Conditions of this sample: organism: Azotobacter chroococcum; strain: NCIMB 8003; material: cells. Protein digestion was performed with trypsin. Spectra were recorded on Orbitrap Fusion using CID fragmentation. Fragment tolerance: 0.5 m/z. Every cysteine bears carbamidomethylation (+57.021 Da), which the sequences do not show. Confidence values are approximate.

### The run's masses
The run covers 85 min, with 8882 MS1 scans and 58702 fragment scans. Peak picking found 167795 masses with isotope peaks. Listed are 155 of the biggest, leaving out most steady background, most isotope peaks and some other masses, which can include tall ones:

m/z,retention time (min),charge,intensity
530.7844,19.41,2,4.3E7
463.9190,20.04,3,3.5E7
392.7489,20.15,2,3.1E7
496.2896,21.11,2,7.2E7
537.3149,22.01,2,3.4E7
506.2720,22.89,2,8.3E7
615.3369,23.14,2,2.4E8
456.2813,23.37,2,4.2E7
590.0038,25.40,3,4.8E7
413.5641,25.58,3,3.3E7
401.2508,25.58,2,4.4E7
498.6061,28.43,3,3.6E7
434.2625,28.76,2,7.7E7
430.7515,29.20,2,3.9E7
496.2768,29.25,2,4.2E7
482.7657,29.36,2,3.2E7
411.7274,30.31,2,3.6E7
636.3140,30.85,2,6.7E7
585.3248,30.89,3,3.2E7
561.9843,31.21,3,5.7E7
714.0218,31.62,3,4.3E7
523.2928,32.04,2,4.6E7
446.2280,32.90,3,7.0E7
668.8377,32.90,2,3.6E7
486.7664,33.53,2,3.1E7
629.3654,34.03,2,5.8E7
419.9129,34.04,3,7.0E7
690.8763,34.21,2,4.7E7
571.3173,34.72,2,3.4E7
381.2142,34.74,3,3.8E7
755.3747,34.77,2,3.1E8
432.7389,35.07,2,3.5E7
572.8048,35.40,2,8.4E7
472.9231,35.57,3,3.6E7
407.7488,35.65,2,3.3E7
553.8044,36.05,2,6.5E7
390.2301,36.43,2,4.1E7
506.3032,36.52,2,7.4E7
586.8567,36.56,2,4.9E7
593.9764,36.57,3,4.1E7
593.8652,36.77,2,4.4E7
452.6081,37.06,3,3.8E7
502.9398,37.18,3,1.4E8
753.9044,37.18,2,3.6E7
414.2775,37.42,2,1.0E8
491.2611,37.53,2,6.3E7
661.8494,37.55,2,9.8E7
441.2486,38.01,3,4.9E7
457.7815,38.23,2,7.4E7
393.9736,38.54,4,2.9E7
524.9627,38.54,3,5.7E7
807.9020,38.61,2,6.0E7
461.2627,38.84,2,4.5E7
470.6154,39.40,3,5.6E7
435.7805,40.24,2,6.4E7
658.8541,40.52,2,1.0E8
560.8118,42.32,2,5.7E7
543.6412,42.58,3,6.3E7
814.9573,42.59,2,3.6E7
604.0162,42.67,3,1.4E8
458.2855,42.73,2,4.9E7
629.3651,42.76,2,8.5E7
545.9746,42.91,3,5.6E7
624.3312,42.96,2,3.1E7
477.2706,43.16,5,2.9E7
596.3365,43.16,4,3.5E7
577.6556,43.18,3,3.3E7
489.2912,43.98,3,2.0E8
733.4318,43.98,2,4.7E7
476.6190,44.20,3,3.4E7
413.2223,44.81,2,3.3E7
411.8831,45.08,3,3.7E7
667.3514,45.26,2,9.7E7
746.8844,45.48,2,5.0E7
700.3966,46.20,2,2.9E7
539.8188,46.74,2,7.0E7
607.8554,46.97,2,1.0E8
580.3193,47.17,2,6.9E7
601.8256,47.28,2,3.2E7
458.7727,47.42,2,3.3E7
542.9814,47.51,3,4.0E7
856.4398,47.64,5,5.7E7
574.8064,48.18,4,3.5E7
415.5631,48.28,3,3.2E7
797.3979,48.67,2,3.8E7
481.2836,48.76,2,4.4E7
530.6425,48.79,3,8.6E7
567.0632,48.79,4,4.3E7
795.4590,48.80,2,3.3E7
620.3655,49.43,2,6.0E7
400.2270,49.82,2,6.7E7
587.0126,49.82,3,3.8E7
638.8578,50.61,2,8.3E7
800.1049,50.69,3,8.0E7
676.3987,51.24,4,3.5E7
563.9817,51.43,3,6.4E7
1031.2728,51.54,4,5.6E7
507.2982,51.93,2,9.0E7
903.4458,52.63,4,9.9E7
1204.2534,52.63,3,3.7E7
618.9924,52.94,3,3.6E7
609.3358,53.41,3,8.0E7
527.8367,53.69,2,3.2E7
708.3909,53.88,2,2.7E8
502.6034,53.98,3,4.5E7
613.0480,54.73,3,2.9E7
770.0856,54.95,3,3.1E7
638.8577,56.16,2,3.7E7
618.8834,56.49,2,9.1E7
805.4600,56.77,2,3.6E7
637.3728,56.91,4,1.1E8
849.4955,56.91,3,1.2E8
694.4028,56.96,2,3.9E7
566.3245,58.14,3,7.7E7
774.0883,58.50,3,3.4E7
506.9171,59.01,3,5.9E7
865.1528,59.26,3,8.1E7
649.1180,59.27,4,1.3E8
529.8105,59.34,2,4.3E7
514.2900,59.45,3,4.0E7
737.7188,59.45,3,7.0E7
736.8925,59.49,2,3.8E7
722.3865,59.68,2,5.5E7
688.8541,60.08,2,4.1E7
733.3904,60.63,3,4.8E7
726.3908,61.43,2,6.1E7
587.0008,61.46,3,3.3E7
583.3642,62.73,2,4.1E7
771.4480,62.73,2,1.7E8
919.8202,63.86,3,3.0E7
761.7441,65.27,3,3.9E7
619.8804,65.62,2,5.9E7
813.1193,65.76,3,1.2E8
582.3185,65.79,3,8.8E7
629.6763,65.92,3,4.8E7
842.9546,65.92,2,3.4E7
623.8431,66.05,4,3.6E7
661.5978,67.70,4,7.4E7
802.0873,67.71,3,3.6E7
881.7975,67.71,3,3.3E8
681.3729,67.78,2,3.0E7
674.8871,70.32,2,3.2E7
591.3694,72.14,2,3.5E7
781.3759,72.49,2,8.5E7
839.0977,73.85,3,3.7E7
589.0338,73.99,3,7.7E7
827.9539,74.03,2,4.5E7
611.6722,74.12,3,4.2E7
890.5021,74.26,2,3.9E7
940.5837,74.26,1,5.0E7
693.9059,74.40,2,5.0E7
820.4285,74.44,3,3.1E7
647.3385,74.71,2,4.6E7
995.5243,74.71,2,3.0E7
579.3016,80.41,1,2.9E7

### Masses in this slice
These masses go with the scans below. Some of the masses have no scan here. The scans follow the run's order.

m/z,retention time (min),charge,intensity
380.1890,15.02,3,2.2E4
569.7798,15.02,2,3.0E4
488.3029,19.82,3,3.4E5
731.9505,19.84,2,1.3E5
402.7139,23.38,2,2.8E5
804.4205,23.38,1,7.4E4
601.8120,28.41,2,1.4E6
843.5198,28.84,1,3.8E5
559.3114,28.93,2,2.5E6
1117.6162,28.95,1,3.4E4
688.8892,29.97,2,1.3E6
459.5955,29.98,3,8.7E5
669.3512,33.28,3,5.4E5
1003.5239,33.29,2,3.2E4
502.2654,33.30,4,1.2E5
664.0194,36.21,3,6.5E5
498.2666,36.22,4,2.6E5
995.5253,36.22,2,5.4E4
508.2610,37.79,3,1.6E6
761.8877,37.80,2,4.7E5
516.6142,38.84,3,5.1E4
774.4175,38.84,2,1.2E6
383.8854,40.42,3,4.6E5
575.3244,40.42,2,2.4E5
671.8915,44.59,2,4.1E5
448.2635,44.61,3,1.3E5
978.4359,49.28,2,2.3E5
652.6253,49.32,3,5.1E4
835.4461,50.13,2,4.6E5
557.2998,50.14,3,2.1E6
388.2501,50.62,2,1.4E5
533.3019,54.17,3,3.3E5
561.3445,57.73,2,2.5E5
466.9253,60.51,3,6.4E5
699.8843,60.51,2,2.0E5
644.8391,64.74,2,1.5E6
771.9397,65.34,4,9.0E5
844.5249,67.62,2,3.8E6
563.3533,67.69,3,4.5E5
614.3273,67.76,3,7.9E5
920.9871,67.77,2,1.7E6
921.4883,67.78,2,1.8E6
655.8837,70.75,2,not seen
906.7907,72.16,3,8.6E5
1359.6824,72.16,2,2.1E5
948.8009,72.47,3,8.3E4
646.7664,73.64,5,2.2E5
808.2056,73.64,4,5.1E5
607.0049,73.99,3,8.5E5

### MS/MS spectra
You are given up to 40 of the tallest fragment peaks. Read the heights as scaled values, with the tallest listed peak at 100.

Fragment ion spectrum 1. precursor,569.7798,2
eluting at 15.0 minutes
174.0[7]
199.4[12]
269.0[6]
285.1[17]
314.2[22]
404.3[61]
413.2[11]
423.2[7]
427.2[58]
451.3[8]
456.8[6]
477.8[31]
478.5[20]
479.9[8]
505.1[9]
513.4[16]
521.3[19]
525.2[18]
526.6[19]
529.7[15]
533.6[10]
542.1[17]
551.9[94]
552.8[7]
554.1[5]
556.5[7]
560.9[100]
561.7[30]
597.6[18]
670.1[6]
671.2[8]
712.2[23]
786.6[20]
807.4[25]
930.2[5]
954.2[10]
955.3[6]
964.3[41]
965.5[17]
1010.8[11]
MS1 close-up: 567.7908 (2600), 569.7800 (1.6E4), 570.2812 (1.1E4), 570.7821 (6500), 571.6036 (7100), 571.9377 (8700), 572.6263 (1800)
Peak annotations:
- 314.2: b3-H2O
- 404.3: y6++
- 427.2: y3
- 451.3: b4-H2O
- 477.8: y7++
- 525.2: y4-NH3
- 526.6: y8++
- 542.1: y4
- 560.9: precursor-H2O++
- 670.1: y5
- 712.2: b6
- 807.4: y6
- 954.2: y7
- 955.3: y7 iso1
- 964.3: b8
Rank 1: SPFHKDHDR - 99%

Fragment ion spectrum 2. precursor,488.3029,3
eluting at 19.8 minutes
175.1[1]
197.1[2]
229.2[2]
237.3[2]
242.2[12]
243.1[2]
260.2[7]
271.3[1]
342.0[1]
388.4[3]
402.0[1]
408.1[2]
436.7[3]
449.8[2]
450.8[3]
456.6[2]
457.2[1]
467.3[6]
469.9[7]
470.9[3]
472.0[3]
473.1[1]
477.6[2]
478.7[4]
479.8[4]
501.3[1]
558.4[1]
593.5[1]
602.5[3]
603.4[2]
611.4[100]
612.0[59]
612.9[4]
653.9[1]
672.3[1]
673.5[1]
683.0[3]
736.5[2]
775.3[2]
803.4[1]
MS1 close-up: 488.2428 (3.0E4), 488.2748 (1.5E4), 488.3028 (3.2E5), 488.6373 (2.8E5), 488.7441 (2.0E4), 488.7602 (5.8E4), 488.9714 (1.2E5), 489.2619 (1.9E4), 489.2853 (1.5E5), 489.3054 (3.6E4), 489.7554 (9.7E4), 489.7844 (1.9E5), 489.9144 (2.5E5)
Peak annotations:
- 242.2: b2
- 450.8: y12+++
- 602.5: y11-H2O++
- 611.4: y11++
Rank 1: LKPSTSKGVYVKR - 90%

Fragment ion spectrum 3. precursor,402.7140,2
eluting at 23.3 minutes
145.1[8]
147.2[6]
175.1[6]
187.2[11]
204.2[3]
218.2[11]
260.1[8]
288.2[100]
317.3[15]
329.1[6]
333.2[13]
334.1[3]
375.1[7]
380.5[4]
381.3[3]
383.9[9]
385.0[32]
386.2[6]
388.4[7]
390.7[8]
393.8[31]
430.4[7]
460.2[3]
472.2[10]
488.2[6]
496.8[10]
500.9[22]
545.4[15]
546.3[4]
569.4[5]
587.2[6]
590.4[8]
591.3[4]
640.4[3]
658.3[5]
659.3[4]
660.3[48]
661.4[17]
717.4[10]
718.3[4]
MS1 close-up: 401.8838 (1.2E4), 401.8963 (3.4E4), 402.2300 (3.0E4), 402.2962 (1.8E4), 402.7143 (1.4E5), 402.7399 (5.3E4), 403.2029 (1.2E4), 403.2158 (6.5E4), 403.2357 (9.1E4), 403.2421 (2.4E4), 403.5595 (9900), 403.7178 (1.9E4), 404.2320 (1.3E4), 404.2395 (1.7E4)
Peak annotations:
- 145.1: b2
- 147.2: y1
- 218.2: y2
- 260.1: b3
- 317.3: y3
- 375.1: b4
- 393.8: precursor-H2O++
- 430.4: y4
- 460.2: a5
- 488.2: b5
- 545.4: y5
- 546.3: y5 iso1
- 569.4: b6-H2O
- 587.2: b6
- 640.4: b7-H2O
- 658.3: b7
- 660.3: y6
- 661.4: y6 iso1
- 717.4: y7
- 718.3: y7 iso1
Rank 1: SGDDIVAK - 99%

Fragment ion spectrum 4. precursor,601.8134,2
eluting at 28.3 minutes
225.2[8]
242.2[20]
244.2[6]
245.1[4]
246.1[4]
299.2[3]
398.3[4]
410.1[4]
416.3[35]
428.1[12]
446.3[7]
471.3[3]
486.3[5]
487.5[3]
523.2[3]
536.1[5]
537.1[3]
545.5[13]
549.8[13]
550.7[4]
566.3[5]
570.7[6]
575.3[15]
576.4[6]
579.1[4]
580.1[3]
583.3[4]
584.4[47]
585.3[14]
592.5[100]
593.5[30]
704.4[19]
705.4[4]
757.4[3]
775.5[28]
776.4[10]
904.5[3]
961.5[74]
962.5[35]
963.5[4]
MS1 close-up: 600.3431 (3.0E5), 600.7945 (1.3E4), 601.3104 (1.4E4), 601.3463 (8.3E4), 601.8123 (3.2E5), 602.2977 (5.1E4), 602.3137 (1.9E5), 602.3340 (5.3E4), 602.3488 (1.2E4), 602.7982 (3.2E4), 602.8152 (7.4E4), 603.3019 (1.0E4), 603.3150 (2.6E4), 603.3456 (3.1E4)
Peak annotations:
- 225.2: b2-NH3
- 242.2: b2
- 246.1: y2
- 299.2: b3
- 410.1: b4-H2O
- 428.1: b4
- 446.3: y4
- 471.3: a5
- 545.5: y10++
- 575.3: y5
- 576.4: y5 iso1
- 592.5: precursor-H2O++
- 704.4: y6
- 705.4: y6 iso1
- 775.5: y7
- 776.4: y7 iso1
- 904.5: y8
- 961.5: y9
- 962.5: y9 iso1
Rank 1: LQGEAEETVAR - 99%

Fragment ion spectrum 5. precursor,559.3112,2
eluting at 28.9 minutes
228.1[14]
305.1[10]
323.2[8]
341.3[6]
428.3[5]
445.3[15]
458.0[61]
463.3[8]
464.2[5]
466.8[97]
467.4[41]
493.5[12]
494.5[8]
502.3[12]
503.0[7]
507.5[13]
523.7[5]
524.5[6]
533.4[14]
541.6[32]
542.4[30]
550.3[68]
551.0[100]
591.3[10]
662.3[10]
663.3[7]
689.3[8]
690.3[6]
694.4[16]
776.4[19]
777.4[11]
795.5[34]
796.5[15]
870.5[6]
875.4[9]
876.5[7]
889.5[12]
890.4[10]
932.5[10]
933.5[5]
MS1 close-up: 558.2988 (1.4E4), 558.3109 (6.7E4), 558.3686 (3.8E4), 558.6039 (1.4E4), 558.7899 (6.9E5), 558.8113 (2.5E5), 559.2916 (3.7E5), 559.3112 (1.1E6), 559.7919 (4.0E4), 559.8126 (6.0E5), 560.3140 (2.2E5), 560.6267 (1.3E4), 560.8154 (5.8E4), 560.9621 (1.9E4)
Peak annotations:
- 305.1: b3-H2O
- 323.2: b3
- 458.0: y8-H2O++
- 466.8: y8++
- 502.3: y9++
- 550.3: precursor-H2O++
- 694.4: y6
- 795.5: y7
- 796.5: y7 iso1
- 870.5: b8
- 932.5: y8
- 933.5: y8 iso1
Rank 1: NAHTSIFVTK - 99%

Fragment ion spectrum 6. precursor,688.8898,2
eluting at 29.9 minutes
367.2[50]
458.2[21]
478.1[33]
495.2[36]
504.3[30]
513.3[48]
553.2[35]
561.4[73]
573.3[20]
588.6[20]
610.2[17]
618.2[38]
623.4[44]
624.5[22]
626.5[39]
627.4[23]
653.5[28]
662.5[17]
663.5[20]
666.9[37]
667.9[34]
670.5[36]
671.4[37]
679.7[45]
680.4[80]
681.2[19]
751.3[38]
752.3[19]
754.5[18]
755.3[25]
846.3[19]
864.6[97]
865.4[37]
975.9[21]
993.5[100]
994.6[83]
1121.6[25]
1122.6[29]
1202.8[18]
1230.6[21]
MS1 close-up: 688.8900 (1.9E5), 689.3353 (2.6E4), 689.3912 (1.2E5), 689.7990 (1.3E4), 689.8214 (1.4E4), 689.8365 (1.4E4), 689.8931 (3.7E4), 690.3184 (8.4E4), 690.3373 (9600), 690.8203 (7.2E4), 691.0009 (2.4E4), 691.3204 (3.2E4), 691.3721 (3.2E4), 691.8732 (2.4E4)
Peak annotations:
- 367.2: y3
- 495.2: y4
- 513.3: b5
- 561.4: y9++
- 618.2: y10++
- 623.4: y5
- 624.5: y5 iso1
- 626.5: b6
- 653.5: y11++
- 679.7: precursor-H2O++
- 751.3: y6
- 752.3: y6 iso1
- 754.5: b7
- 864.6: y7
- 865.4: y7 iso1
- 993.5: y8
- 1121.6: y9
- 1230.6: b11
Rank 1: AAIKELQQQGYK - 99%

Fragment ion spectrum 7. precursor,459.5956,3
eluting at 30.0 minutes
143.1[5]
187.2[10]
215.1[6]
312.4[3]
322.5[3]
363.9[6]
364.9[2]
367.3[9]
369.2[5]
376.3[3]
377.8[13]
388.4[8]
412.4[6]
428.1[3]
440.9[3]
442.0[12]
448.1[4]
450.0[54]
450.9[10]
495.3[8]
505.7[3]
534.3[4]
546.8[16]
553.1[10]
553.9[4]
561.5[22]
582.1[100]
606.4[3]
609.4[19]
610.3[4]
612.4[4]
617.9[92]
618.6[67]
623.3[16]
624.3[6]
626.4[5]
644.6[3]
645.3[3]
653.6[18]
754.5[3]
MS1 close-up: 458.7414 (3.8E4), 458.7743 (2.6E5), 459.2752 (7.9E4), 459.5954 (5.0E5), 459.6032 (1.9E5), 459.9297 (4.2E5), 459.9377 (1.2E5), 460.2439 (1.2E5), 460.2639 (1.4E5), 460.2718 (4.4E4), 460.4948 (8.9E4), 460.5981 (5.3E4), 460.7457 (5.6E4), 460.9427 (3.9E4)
Same neutral mass as scan 6, at another charge and at about the same time. Shared peaks include scan 6's b6, b7, y5, y9++, y10++ and y11++.
Peak annotations:
- 143.1: b2
- 312.4: y5++
- 367.3: y3 or b4-NH3
- 376.3: y6++
- 377.8: b7++
- 442.0: b8++
- 534.3: b10++
- 561.5: y9++
- 617.9: y10++
- 623.3: y5
- 624.3: y5 iso1
- 626.4: b6
- 653.6: y11++
- 754.5: b7
Rank 1: AAIKELQQQGYK - 99%

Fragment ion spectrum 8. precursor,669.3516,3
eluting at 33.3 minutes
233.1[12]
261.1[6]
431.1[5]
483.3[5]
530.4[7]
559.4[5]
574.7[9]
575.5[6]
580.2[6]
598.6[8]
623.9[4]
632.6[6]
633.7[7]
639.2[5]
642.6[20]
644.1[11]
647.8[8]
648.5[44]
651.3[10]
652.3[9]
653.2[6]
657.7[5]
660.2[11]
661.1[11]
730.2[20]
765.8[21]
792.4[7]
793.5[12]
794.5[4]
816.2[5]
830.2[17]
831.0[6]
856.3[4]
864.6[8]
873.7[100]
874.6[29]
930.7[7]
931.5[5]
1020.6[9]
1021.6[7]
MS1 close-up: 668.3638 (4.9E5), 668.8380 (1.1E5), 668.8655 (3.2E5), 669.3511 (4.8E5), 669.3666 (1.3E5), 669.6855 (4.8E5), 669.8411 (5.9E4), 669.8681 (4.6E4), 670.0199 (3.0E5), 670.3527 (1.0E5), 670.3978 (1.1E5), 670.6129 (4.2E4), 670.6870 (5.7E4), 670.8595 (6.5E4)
Peak annotations:
- 233.1: a2
- 261.1: b2
- 559.4: y5
- 644.1: y12++
- 651.3: b13-H2O++
- 660.2: b13++
- 730.2: y14++
- 765.8: y15++
- 830.2: y16++ or b8-H2O
- 873.7: y17++
Rank 1: M[+15.9949]ISEAGDKVGADEKVAIEK - 99%

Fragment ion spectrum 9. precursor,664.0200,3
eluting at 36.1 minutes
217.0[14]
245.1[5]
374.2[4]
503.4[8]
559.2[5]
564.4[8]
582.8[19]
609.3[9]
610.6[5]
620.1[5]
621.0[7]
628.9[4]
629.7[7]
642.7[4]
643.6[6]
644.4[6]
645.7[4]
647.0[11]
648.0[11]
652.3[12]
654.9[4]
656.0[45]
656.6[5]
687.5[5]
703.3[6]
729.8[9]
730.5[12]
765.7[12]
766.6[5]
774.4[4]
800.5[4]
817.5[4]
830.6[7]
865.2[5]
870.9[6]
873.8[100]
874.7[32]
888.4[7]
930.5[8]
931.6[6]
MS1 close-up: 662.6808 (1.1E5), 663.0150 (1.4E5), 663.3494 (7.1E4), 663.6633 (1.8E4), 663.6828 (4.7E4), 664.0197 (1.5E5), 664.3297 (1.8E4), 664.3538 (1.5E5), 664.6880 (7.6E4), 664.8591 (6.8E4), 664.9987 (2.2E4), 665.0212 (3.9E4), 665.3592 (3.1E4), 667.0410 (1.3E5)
Against scan 8, the neutral mass is about 15.99 Da lighter. The peaks in common include that scan's y14++, y15++ and y17++. Shifted by that mass, divided by the ion's charge: scan 8's b2 to 245.1, b13++ to 652.3.
Peak annotations:
- 217.0: a2
- 245.1: b2
- 582.8: y17+++
- 652.3: b13++
- 687.5: y6
- 729.8: y14++
- 765.7: y15++
- 873.8: y17++
Rank 1: MISEAGDKVGADEKVAIEK - 90%

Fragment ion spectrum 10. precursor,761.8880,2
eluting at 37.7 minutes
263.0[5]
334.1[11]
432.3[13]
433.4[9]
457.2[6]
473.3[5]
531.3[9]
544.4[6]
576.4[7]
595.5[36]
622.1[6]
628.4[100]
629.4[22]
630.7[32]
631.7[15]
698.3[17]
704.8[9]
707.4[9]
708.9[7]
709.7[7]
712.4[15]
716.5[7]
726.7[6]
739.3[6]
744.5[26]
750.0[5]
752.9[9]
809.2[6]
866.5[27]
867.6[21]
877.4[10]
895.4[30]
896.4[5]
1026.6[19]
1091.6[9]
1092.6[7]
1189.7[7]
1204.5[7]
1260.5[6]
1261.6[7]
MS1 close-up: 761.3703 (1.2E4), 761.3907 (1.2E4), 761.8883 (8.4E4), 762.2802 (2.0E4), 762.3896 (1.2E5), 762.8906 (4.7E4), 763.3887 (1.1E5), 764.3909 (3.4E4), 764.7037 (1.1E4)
Peak annotations:
- 263.0: b2
- 334.1: b3
- 432.3: y4
- 531.3: y5
- 595.5: y10++
- 628.4: y6
- 629.4: y6 iso1
- 630.7: y11++
- 712.4: y12++
- 752.9: precursor-H2O++
- 866.5: y8
- 877.4: b7-H2O
- 895.4: b7
- 896.4: b7 iso1
- 1026.6: y9
- 1091.6: b9
- 1092.6: b9 iso1
- 1189.7: y10
- 1204.5: b10
Rank 1: VYAYCTHPVLSGR - 99%

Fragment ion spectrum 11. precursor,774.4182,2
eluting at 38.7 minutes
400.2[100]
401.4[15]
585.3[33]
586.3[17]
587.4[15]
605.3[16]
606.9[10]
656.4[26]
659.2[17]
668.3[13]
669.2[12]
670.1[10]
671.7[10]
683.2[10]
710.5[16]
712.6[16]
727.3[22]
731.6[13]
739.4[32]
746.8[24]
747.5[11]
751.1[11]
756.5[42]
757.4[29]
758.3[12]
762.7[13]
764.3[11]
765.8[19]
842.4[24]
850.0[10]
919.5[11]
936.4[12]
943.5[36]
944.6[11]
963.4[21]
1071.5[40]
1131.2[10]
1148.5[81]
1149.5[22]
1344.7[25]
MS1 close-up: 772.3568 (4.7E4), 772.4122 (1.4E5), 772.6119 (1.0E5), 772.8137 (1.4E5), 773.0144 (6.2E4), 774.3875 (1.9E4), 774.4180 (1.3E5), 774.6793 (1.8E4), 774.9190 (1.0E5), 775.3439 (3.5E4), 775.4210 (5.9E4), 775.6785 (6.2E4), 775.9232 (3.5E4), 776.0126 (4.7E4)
Peak annotations:
- 400.2: y4
- 401.4: y4 iso1
- 585.3: y6
- 586.3: y6 iso1
- 605.3: b5
- 656.4: y7
- 668.3: y13++
- 727.3: y8
- 842.4: y9
- 943.5: y10
- 944.6: y10 iso1
- 963.4: b9
- 1071.5: y11
- 1148.5: b11
- 1149.5: b11 iso1
- 1344.7: b13
Rank 1: LVTYQTDAAGQPVGK - 99%

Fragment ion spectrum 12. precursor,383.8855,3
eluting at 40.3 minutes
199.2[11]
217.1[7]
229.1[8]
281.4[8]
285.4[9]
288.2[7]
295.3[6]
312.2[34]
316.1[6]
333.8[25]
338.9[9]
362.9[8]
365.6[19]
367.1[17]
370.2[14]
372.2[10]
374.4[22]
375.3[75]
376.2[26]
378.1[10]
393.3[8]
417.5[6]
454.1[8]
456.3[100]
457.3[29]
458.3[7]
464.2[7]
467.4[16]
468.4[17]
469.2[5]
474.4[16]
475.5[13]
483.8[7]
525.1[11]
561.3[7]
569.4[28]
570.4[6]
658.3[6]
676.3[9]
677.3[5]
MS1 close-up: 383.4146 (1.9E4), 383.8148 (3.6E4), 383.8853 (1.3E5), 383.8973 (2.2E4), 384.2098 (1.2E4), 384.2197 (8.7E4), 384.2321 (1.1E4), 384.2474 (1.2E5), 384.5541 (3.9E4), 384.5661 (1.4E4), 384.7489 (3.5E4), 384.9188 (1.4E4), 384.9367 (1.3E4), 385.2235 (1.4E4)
Peak annotations:
- 199.2: b2-H2O
- 217.1: b2
- 281.4: y5++
- 288.2: y2
- 295.3: b5++
- 312.2: y8+++
- 338.9: b6++
- 375.3: y3
- 376.2: y3 iso1
- 378.1: precursor-H2O+++
- 456.3: y4-H2O
- 457.3: y4-H2O iso1
- 467.4: y8++
- 474.4: y4
- 525.1: y9++
- 561.3: y5
- 658.3: b6-H2O
- 676.3: b6
Rank 1: TDKPFSVSLR - 99%

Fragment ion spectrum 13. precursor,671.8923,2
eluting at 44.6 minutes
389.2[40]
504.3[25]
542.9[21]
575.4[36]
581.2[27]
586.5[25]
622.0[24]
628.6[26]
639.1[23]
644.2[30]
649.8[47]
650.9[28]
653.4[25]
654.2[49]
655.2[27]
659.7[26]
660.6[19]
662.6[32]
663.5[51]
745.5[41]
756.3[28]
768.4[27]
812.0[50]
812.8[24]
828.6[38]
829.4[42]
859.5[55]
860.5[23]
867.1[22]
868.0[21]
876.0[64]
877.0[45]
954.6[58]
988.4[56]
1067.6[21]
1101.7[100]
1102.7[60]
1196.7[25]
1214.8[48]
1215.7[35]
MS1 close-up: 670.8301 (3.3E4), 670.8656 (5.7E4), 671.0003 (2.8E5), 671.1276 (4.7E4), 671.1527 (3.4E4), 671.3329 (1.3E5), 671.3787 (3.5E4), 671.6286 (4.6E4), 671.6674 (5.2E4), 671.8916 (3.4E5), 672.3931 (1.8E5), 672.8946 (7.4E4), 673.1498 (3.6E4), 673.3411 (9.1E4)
Peak annotations:
- 389.2: y3
- 504.3: y4
- 575.4: y5
- 745.5: y7
- 768.4: b7
- 859.5: y8
- 860.5: y8 iso1
- 954.6: b9
- 988.4: y9
- 1067.6: b10
- 1101.7: y10
- 1102.7: y10 iso1
- 1196.7: b11
- 1214.8: y11
- 1215.7: y11 iso1
Rank 1: KIIENAVADLEK - 99%

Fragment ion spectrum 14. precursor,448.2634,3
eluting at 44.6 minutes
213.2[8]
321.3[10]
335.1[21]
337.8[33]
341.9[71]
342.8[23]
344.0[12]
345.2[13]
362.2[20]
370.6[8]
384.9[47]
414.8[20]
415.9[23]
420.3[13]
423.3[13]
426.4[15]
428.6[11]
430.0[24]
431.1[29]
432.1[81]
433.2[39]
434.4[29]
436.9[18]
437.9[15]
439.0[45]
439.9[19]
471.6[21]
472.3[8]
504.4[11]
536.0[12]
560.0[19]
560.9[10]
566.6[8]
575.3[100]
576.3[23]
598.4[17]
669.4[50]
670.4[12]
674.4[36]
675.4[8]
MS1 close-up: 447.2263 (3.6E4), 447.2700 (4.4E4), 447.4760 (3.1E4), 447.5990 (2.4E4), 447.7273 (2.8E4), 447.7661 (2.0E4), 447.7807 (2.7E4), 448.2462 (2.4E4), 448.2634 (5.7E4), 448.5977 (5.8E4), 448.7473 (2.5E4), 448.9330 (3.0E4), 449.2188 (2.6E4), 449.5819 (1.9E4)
Peak annotations:
- 335.1: b6++
- 337.8: y6++
- 384.9: b7++
- 420.3: b8++
- 504.4: y4
- 575.3: y5
- 576.3: y5 iso1
- 598.4: b5
- 669.4: b6
- 670.4: b6 iso1
- 674.4: y6
- 675.4: y6 iso1
Rank 1: KIIENAVADLEK - 90%

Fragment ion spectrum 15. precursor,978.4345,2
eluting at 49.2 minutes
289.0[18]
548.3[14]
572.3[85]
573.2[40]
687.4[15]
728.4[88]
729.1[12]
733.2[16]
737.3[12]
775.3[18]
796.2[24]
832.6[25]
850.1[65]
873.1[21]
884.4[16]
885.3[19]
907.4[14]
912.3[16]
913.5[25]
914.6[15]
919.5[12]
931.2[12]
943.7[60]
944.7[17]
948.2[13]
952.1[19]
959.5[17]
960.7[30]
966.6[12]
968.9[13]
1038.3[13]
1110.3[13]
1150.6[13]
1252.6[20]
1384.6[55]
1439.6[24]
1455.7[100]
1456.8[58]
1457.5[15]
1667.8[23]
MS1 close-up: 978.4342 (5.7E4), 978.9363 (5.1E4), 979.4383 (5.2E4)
Peak annotations:
- 289.0: y3
- 572.3: y5
- 573.2: y5 iso1
- 687.4: y6
- 728.4: y14++
- 850.1: y16++
- 913.5: b9
- 914.6: b9 iso1
- 1252.6: b12-NH3
- 1384.6: b13
- 1455.7: y14
- 1456.8: y14 iso1
- 1667.8: b15
Rank 1: AWNEPGGNSNNQDPWGGR - 90%

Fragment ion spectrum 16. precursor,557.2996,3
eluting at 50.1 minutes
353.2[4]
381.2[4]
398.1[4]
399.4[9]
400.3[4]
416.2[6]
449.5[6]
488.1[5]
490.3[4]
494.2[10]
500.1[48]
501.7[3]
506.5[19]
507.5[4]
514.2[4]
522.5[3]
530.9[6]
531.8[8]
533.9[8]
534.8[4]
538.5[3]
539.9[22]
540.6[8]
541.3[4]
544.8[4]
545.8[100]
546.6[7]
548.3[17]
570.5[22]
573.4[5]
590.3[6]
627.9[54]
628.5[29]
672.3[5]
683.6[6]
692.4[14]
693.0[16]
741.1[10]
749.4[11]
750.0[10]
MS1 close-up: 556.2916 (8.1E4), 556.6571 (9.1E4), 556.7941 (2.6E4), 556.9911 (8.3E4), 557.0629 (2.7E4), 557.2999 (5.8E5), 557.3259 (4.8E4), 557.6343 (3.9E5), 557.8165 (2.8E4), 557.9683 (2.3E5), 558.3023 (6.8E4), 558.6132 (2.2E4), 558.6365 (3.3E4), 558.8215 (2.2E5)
Peak annotations:
- 500.1: y13+++
- 506.5: y9++
- 548.3: b11-H2O++
- 570.5: y10++
- 627.9: y11++
- 692.4: y12++
- 749.4: y13++
Rank 1: GDNEDQNVGIALLRR - 99%

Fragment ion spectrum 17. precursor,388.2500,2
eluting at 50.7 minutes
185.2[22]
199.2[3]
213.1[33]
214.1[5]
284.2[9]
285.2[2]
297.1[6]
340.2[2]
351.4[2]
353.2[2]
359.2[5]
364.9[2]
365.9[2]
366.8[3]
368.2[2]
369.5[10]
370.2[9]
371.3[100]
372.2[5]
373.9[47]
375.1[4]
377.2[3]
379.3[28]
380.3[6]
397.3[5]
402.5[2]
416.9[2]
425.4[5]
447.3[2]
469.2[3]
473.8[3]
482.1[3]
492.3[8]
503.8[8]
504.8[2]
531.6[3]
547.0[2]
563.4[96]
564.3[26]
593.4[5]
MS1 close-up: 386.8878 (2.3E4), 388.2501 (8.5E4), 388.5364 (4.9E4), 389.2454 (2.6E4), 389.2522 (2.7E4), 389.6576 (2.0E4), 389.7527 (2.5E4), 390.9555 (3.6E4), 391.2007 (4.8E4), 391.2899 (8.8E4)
Peak annotations:
- 185.2: a2
- 213.1: b2
- 284.2: b3
- 397.3: b4
- 492.3: y4
- 563.4: y5
- 564.3: y5 iso1
Rank 1: LVALGFR - 90%

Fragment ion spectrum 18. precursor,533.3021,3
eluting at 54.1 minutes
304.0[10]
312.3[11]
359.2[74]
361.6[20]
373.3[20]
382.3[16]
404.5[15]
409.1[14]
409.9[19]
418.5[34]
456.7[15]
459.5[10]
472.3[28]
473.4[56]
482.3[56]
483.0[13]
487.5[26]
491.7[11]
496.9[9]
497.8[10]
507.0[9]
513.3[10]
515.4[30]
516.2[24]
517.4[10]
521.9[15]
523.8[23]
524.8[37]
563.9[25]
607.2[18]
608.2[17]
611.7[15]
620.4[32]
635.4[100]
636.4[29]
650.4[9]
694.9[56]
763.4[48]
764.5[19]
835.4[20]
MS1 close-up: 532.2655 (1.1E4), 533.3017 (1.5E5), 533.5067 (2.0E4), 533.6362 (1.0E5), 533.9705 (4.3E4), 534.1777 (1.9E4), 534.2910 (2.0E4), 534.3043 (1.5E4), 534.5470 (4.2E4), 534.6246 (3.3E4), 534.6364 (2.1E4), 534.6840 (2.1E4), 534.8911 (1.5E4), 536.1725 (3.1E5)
Peak annotations:
- 359.2: y3
- 361.6: b7++
- 382.3: y6++
- 418.5: b8++
- 472.3: y4
- 473.4: b9-H2O++
- 482.3: b9++
- 487.5: y8++
- 563.9: b10++
- 620.4: b11++
- 635.4: y5
- 636.4: y5 iso1
- 763.4: y6
- 764.5: y6 iso1
- 835.4: b8
Rank 1: QGKPVDPLQYLPSR - 90%

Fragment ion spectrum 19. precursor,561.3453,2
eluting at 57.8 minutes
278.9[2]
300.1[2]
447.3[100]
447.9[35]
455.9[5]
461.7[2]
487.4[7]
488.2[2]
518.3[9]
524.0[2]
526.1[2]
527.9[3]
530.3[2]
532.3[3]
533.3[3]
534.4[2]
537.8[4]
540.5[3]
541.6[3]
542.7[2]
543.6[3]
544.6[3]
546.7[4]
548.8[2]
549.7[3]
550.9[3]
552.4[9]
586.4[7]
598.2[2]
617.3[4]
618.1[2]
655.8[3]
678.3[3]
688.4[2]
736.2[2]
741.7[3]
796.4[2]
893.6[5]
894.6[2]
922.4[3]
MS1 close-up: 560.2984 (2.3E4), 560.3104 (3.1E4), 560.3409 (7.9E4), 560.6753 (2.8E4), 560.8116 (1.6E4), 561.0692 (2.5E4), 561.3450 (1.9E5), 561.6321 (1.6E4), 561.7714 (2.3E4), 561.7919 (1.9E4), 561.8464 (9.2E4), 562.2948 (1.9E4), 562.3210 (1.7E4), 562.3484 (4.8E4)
Peak annotations:
- 447.3: y8++
- 487.4: y4
- 488.2: y4 iso1
- 518.3: b5-H2O
- 552.4: precursor-H2O++
- 586.4: y5
- 617.3: b6-H2O
- 618.1: b6-H2O iso1
- 688.4: b7-H2O
- 796.4: y7
- 893.6: y8
- 894.6: y8 iso1
Rank 1: EVPPIVAQLR - 90%

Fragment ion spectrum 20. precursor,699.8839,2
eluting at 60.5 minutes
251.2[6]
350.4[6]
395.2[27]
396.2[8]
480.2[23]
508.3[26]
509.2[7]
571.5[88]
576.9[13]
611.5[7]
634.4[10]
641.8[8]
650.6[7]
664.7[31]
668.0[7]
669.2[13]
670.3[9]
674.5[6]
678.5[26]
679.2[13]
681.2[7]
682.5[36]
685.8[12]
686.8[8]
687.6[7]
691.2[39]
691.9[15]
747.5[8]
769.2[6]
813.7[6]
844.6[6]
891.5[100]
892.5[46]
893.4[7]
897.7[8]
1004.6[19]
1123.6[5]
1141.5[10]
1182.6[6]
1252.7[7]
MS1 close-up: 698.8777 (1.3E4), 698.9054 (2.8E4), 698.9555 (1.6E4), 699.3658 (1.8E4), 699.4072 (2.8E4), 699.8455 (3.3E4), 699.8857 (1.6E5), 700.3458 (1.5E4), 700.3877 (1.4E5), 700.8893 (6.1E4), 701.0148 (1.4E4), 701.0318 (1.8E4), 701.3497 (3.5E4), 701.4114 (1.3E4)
Peak annotations:
- 395.2: b3
- 396.2: b3 iso1
- 480.2: a4
- 508.3: b4
- 509.2: b4 iso1
- 571.5: y9++
- 691.2: precursor-H2O++
- 891.5: y7
- 892.5: y7 iso1
- 1004.6: y8
- 1141.5: y9
- 1252.7: b10
Rank 1: WAHLPYELLEK - 99%

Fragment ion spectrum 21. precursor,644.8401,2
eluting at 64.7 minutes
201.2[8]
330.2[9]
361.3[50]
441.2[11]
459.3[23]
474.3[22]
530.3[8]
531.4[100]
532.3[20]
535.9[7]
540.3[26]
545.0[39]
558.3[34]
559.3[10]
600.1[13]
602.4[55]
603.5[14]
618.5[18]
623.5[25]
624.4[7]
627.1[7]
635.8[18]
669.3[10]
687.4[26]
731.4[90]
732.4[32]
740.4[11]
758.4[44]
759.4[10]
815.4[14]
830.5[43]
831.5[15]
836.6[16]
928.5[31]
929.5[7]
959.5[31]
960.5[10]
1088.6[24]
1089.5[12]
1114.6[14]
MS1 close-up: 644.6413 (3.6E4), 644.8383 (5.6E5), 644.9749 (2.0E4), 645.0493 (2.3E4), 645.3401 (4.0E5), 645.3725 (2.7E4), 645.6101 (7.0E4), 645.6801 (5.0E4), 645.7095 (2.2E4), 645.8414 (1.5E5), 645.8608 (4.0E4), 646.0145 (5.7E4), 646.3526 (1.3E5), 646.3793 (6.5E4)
Peak annotations:
- 201.2: b2
- 330.2: b3
- 361.3: y2
- 441.2: b4-H2O
- 459.3: b4
- 474.3: y3
- 530.3: a5
- 531.4: y4
- 532.3: y4 iso1
- 535.9: y9-H2O++
- 540.3: b5-H2O
- 545.0: y9++
- 558.3: b5
- 559.3: b5 iso1
- 602.4: y5
- 603.5: y5 iso1
- 635.8: precursor-H2O++
- 669.3: b6-H2O
- 687.4: b6
- 731.4: y6
- 732.4: y6 iso1
- 740.4: b7-H2O
- 758.4: b7
- 759.4: b7 iso1
- 815.4: b8
- 830.5: y7
- 831.5: y7 iso1
- 928.5: b9
- 929.5: b9 iso1
- 959.5: y8
- 960.5: y8 iso1
- 1088.6: y9
- 1089.5: y9 iso1
- 1114.6: b10
Rank 1: SLEEVEAGLWR - 99%

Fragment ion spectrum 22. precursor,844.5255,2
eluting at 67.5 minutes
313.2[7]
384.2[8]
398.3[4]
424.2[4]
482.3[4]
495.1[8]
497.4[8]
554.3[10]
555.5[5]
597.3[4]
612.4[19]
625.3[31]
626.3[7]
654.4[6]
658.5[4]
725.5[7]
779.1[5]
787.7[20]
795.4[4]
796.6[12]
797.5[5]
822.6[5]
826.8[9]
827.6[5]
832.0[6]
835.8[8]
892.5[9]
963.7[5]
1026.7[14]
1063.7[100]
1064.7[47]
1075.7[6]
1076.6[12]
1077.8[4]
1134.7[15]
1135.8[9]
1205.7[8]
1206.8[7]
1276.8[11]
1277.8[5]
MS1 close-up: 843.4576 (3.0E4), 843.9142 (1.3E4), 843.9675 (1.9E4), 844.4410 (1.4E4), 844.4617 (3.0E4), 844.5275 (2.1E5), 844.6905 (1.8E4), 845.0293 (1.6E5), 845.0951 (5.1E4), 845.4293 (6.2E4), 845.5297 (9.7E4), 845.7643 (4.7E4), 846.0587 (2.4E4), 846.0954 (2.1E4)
Peak annotations:
- 313.2: b3
- 384.2: a4
- 554.3: b6
- 597.3: a7
- 612.4: y6
- 625.3: b7
- 626.3: b7 iso1
- 725.5: y7
- 796.6: y8
- 797.5: y8 iso1
- 835.8: precursor-H2O++
- 892.5: b10
- 963.7: b11
- 1063.7: y11
- 1064.7: y11 iso1
- 1076.6: b12
- 1134.7: y12
- 1135.8: y12 iso1
- 1205.7: y13
- 1206.8: y13 iso1
- 1276.8: y14
- 1277.8: y14 iso1
Rank 1: LQAVAAAPGIAIGPALVR - 99%

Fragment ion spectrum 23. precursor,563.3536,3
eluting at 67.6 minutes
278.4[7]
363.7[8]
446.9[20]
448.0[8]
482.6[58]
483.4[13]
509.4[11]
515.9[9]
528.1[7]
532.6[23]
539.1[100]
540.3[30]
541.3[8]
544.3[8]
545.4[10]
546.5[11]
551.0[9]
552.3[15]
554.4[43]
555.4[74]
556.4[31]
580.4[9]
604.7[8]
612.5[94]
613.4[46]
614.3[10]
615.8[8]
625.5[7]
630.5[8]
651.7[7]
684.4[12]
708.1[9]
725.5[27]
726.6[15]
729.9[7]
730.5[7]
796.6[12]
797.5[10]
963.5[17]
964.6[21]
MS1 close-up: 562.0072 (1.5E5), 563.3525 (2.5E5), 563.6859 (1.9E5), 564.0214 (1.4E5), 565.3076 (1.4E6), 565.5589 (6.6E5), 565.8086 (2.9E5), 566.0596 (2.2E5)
Same neutral mass as scan 22, in a different charge state and at about the same time. Shared peaks include scan 22's b6, b7, b11, y6, y7 and y8.
Peak annotations:
- 278.4: y5++
- 482.6: b11++
- 532.6: y11++
- 539.1: b12++
- 554.4: b6
- 555.4: y5
- 556.4: y5 iso1
- 612.5: y6
- 613.4: y6 iso1
- 615.8: b14++
- 625.5: b7
- 651.7: b15++
- 708.1: b16++
- 725.5: y7
- 726.6: y7 iso1
- 796.6: y8
- 963.5: b11
Rank 1: LQAVAAAPGIAIGPALVR - 90%

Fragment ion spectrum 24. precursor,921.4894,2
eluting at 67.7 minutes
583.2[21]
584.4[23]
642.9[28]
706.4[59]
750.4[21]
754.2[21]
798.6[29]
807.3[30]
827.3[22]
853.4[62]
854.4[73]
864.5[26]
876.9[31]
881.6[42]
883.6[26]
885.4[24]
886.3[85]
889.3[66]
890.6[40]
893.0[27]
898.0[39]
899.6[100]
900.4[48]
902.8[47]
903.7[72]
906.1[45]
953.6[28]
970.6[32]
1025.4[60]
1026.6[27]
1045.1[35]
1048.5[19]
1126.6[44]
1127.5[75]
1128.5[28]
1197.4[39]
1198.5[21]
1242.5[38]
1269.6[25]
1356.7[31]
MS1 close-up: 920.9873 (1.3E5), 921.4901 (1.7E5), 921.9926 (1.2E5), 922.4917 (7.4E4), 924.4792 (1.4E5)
Peak annotations:
- 706.4: y6
- 853.4: y7
- 883.6: y17-H2O++
- 893.0: y17++
- 1025.4: y9
- 1126.6: y10
- 1197.4: y11
- 1198.5: y11 iso1
Rank 1: GITITSAATTAFWQGSTK via the M+1 peak - 85%

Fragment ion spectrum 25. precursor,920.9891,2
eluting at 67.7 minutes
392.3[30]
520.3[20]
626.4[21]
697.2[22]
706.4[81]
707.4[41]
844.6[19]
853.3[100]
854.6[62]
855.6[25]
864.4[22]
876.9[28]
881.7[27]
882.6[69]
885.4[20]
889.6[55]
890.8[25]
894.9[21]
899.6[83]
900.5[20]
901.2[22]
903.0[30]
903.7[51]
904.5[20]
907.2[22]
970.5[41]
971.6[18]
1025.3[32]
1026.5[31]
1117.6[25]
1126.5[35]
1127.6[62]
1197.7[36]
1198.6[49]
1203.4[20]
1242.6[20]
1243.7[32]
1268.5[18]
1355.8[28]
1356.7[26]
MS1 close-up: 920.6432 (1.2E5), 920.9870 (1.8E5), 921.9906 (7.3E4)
Peak annotations:
- 392.3: y4
- 520.3: y5
- 626.4: b7-H2O
- 697.2: b8-H2O
- 706.4: y6
- 707.4: y6 iso1
- 853.3: y7
- 970.5: b11-H2O
- 971.6: b11-H2O iso1
- 1025.3: y9
- 1117.6: b12-H2O
- 1126.5: y10
- 1197.7: y11
- 1268.5: y12
- 1355.8: y13
- 1356.7: y13 iso1
Rank 1: GITITSAATTAFWQGSTK - 99%

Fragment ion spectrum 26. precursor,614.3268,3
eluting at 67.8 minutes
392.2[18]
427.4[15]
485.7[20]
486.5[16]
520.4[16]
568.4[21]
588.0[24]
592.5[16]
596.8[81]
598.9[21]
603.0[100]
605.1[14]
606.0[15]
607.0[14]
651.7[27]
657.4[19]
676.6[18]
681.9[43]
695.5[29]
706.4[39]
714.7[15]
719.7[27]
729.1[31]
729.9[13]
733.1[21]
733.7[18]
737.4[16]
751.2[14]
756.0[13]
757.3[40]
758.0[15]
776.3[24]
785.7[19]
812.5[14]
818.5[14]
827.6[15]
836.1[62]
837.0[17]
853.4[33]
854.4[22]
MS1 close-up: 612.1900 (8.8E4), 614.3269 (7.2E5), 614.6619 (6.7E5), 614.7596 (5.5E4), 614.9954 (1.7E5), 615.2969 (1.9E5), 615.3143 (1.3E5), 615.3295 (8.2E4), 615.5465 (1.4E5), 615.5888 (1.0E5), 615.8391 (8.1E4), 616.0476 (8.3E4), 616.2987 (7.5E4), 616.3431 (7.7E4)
Same neutral mass as scan 25, at another charge and at about the same time. Recurring here: scan 25's y4, y5, y6 and y7.
Peak annotations:
- 392.2: y4
- 427.4: y7++
- 520.4: y5
- 568.4: b12++
- 706.4: y6
- 729.1: y14++
- 785.7: y15++
- 836.1: y16++
- 853.4: y7
- 854.4: y7 iso1
Rank 1: GITITSAATTAFWQGSTK - 99%

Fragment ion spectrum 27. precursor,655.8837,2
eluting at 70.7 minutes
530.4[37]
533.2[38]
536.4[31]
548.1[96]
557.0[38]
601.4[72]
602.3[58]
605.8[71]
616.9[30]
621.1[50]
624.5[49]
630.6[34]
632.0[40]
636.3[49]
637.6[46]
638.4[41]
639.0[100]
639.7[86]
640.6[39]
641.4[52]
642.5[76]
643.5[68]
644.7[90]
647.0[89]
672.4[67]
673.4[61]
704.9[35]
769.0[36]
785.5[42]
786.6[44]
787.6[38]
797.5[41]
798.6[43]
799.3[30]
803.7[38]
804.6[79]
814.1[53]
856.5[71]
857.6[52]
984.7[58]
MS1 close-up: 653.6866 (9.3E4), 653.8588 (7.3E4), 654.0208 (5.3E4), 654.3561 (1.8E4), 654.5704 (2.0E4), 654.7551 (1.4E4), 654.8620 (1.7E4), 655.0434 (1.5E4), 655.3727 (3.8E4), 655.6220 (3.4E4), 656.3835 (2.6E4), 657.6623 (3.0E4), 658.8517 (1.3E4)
Peak annotations:
- 530.4: y4
- 557.0: y10++
- 601.4: y5
- 647.0: precursor-H2O++
- 672.4: y6
- 785.5: y7
- 856.5: y8
- 984.7: y9
Rank 1: TPQQALAALLER - 99%

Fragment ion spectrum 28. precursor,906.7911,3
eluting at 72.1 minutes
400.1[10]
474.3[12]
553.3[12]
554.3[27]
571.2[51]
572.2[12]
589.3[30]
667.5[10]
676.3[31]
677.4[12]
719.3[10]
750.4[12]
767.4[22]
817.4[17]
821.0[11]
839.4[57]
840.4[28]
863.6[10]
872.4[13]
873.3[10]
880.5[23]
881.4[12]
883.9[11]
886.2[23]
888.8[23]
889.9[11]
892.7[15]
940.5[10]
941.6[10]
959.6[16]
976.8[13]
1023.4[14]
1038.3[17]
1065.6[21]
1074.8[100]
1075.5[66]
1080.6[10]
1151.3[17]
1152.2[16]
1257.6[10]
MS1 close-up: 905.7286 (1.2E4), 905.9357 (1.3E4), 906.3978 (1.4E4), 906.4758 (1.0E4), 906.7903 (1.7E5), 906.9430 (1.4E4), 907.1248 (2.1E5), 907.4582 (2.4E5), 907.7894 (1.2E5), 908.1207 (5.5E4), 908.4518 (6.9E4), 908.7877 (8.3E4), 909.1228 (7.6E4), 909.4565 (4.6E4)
Peak annotations:
- 474.3: y4
- 553.3: b6-H2O
- 554.3: b6-NH3
- 571.2: b6
- 589.3: y5
- 676.3: y6
- 750.4: b8-NH3
- 767.4: b8
- 839.4: y7
- 840.4: y7 iso1
- 863.6: y16++
- 880.5: b9
- 881.4: b9 iso1
- 940.5: b19++
- 976.8: y18++
- 1023.4: y9
- 1065.6: b21++ or y20-H2O++
- 1074.8: y20++
- 1080.6: y10 or a11
Rank 1: ASNQGIPVILDEQSDAGLAYSDAVER - 90%

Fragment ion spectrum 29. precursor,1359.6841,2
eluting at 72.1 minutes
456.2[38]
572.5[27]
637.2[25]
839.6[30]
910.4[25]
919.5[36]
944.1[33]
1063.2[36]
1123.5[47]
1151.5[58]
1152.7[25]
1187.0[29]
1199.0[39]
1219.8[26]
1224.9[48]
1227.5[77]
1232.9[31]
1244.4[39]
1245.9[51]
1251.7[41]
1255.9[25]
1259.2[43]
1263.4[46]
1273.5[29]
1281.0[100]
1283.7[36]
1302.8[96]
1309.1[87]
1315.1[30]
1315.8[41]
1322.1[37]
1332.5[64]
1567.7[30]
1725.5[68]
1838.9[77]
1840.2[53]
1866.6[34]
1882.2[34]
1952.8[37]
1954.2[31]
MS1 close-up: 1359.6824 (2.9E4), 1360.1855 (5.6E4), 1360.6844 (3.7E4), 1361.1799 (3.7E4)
Peak annotations:
- 839.6: y7
- 910.4: y8
- 1151.5: y11
- 1152.7: y11 iso1
- 1219.8: b12-H2O
- 1281.0: y24++
- 1315.1: y25-H2O++
- 1567.7: b15
- 1725.5: y16
- 1838.9: y17
Rank 1: ASNQGIPVILDEQSDAGLAYSDAVER - 60%

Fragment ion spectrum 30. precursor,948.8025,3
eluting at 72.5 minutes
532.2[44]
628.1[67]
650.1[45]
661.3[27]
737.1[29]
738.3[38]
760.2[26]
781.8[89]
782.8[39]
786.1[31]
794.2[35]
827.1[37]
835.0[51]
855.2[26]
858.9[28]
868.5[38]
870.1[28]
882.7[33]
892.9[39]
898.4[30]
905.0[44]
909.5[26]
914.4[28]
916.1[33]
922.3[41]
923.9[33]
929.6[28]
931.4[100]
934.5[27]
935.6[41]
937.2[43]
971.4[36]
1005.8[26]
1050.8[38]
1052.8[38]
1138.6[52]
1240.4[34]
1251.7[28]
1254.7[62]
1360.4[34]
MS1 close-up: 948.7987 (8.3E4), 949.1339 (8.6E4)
Peak annotations:
- 532.2: y5
- 661.3: y6-H2O
- 737.1: y13++
- 760.2: b16++ or b8-NH3
- 786.1: y14++
- 922.3: y17++
- 931.4: b10
- 937.2: b20++
- 971.4: y8
- 1005.8: y19++
- 1254.7: y11
Rank 1: SIAFGTAEGPATIGVM[+15.9949]APGEYEFGTAQR - 90%

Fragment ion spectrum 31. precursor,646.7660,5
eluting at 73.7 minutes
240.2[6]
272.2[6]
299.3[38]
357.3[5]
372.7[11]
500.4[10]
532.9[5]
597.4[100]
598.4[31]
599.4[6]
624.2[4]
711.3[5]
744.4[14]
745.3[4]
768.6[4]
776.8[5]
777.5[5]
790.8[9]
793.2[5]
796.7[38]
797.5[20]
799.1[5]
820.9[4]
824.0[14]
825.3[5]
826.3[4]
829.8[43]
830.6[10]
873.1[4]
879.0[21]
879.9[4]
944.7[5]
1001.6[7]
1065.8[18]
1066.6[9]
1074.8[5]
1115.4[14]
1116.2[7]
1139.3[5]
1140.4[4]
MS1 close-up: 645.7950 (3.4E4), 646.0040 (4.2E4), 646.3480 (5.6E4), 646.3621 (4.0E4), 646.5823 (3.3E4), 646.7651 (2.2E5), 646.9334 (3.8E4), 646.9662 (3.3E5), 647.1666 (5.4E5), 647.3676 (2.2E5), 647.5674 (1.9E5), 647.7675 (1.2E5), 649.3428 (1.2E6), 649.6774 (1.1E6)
Peak annotations:
- 240.2: b3-H2O
- 272.2: y2
- 299.3: y5++
- 357.3: b4
- 372.7: y6++
- 500.4: y4
- 597.4: y5
- 598.4: y5 iso1
- 599.4: b6
- 744.4: y6
- 745.3: y6 iso1
- 796.7: b24+++
- 829.8: b25+++
- 879.0: b26+++
Rank 1: GTVVEIDALAAAIKDKHLNGAAIDVFPVEPR - 90%

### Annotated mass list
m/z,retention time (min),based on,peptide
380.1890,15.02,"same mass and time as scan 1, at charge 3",SPFHKDHDR
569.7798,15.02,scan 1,SPFHKDHDR
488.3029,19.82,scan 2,LKPSTSKGVYVKR
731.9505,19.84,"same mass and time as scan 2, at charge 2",LKPSTSKGVYVKR
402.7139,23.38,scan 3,SGDDIVAK
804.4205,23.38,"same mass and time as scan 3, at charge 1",SGDDIVAK
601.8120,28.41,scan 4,LQGEAEETVAR
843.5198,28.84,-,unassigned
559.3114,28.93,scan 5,NAHTSIFVTK
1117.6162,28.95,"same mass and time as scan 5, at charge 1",NAHTSIFVTK
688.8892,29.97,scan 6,AAIKELQQQGYK
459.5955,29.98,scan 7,AAIKELQQQGYK
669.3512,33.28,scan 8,M[+15.9949]ISEAGDKVGADEKVAIEK
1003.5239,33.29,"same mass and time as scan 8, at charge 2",M[+15.9949]ISEAGDKVGADEKVAIEK
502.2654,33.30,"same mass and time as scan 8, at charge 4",M[+15.9949]ISEAGDKVGADEKVAIEK
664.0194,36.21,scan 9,MISEAGDKVGADEKVAIEK
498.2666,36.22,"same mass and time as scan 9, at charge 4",MISEAGDKVGADEKVAIEK
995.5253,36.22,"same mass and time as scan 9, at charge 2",MISEAGDKVGADEKVAIEK
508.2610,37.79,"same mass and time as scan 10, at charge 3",VYAYCTHPVLSGR
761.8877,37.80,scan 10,VYAYCTHPVLSGR
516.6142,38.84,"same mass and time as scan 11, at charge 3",LVTYQTDAAGQPVGK
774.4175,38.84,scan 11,LVTYQTDAAGQPVGK
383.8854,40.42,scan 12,TDKPFSVSLR
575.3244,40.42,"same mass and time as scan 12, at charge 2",TDKPFSVSLR
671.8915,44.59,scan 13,KIIENAVADLEK
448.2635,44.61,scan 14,KIIENAVADLEK
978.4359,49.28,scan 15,AWNEPGGNSNNQDPWGGR
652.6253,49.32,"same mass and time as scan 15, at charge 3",AWNEPGGNSNNQDPWGGR
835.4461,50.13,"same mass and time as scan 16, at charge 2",GDNEDQNVGIALLRR
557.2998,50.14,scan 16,GDNEDQNVGIALLRR
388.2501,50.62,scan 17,LVALGFR
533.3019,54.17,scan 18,QGKPVDPLQYLPSR
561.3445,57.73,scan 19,EVPPIVAQLR
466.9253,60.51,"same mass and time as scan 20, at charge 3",WAHLPYELLEK
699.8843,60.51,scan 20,WAHLPYELLEK
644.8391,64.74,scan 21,SLEEVEAGLWR
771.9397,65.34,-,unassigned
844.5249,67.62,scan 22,LQAVAAAPGIAIGPALVR
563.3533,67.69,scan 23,LQAVAAAPGIAIGPALVR
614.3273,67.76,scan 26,GITITSAATTAFWQGSTK
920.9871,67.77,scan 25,GITITSAATTAFWQGSTK
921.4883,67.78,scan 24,GITITSAATTAFWQGSTK via the M+1 peak
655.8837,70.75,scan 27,TPQQALAALLER
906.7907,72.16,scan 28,ASNQGIPVILDEQSDAGLAYSDAVER
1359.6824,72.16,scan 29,ASNQGIPVILDEQSDAGLAYSDAVER (uncertain)
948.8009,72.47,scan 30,SIAFGTAEGPATIGVM[+15.9949]APGEYEFGTAQR
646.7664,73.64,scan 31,GTVVEIDALAAAIKDKHLNGAAIDVFPVEPR
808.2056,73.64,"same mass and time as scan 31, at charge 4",GTVVEIDALAAAIKDKHLNGAAIDVFPVEPR
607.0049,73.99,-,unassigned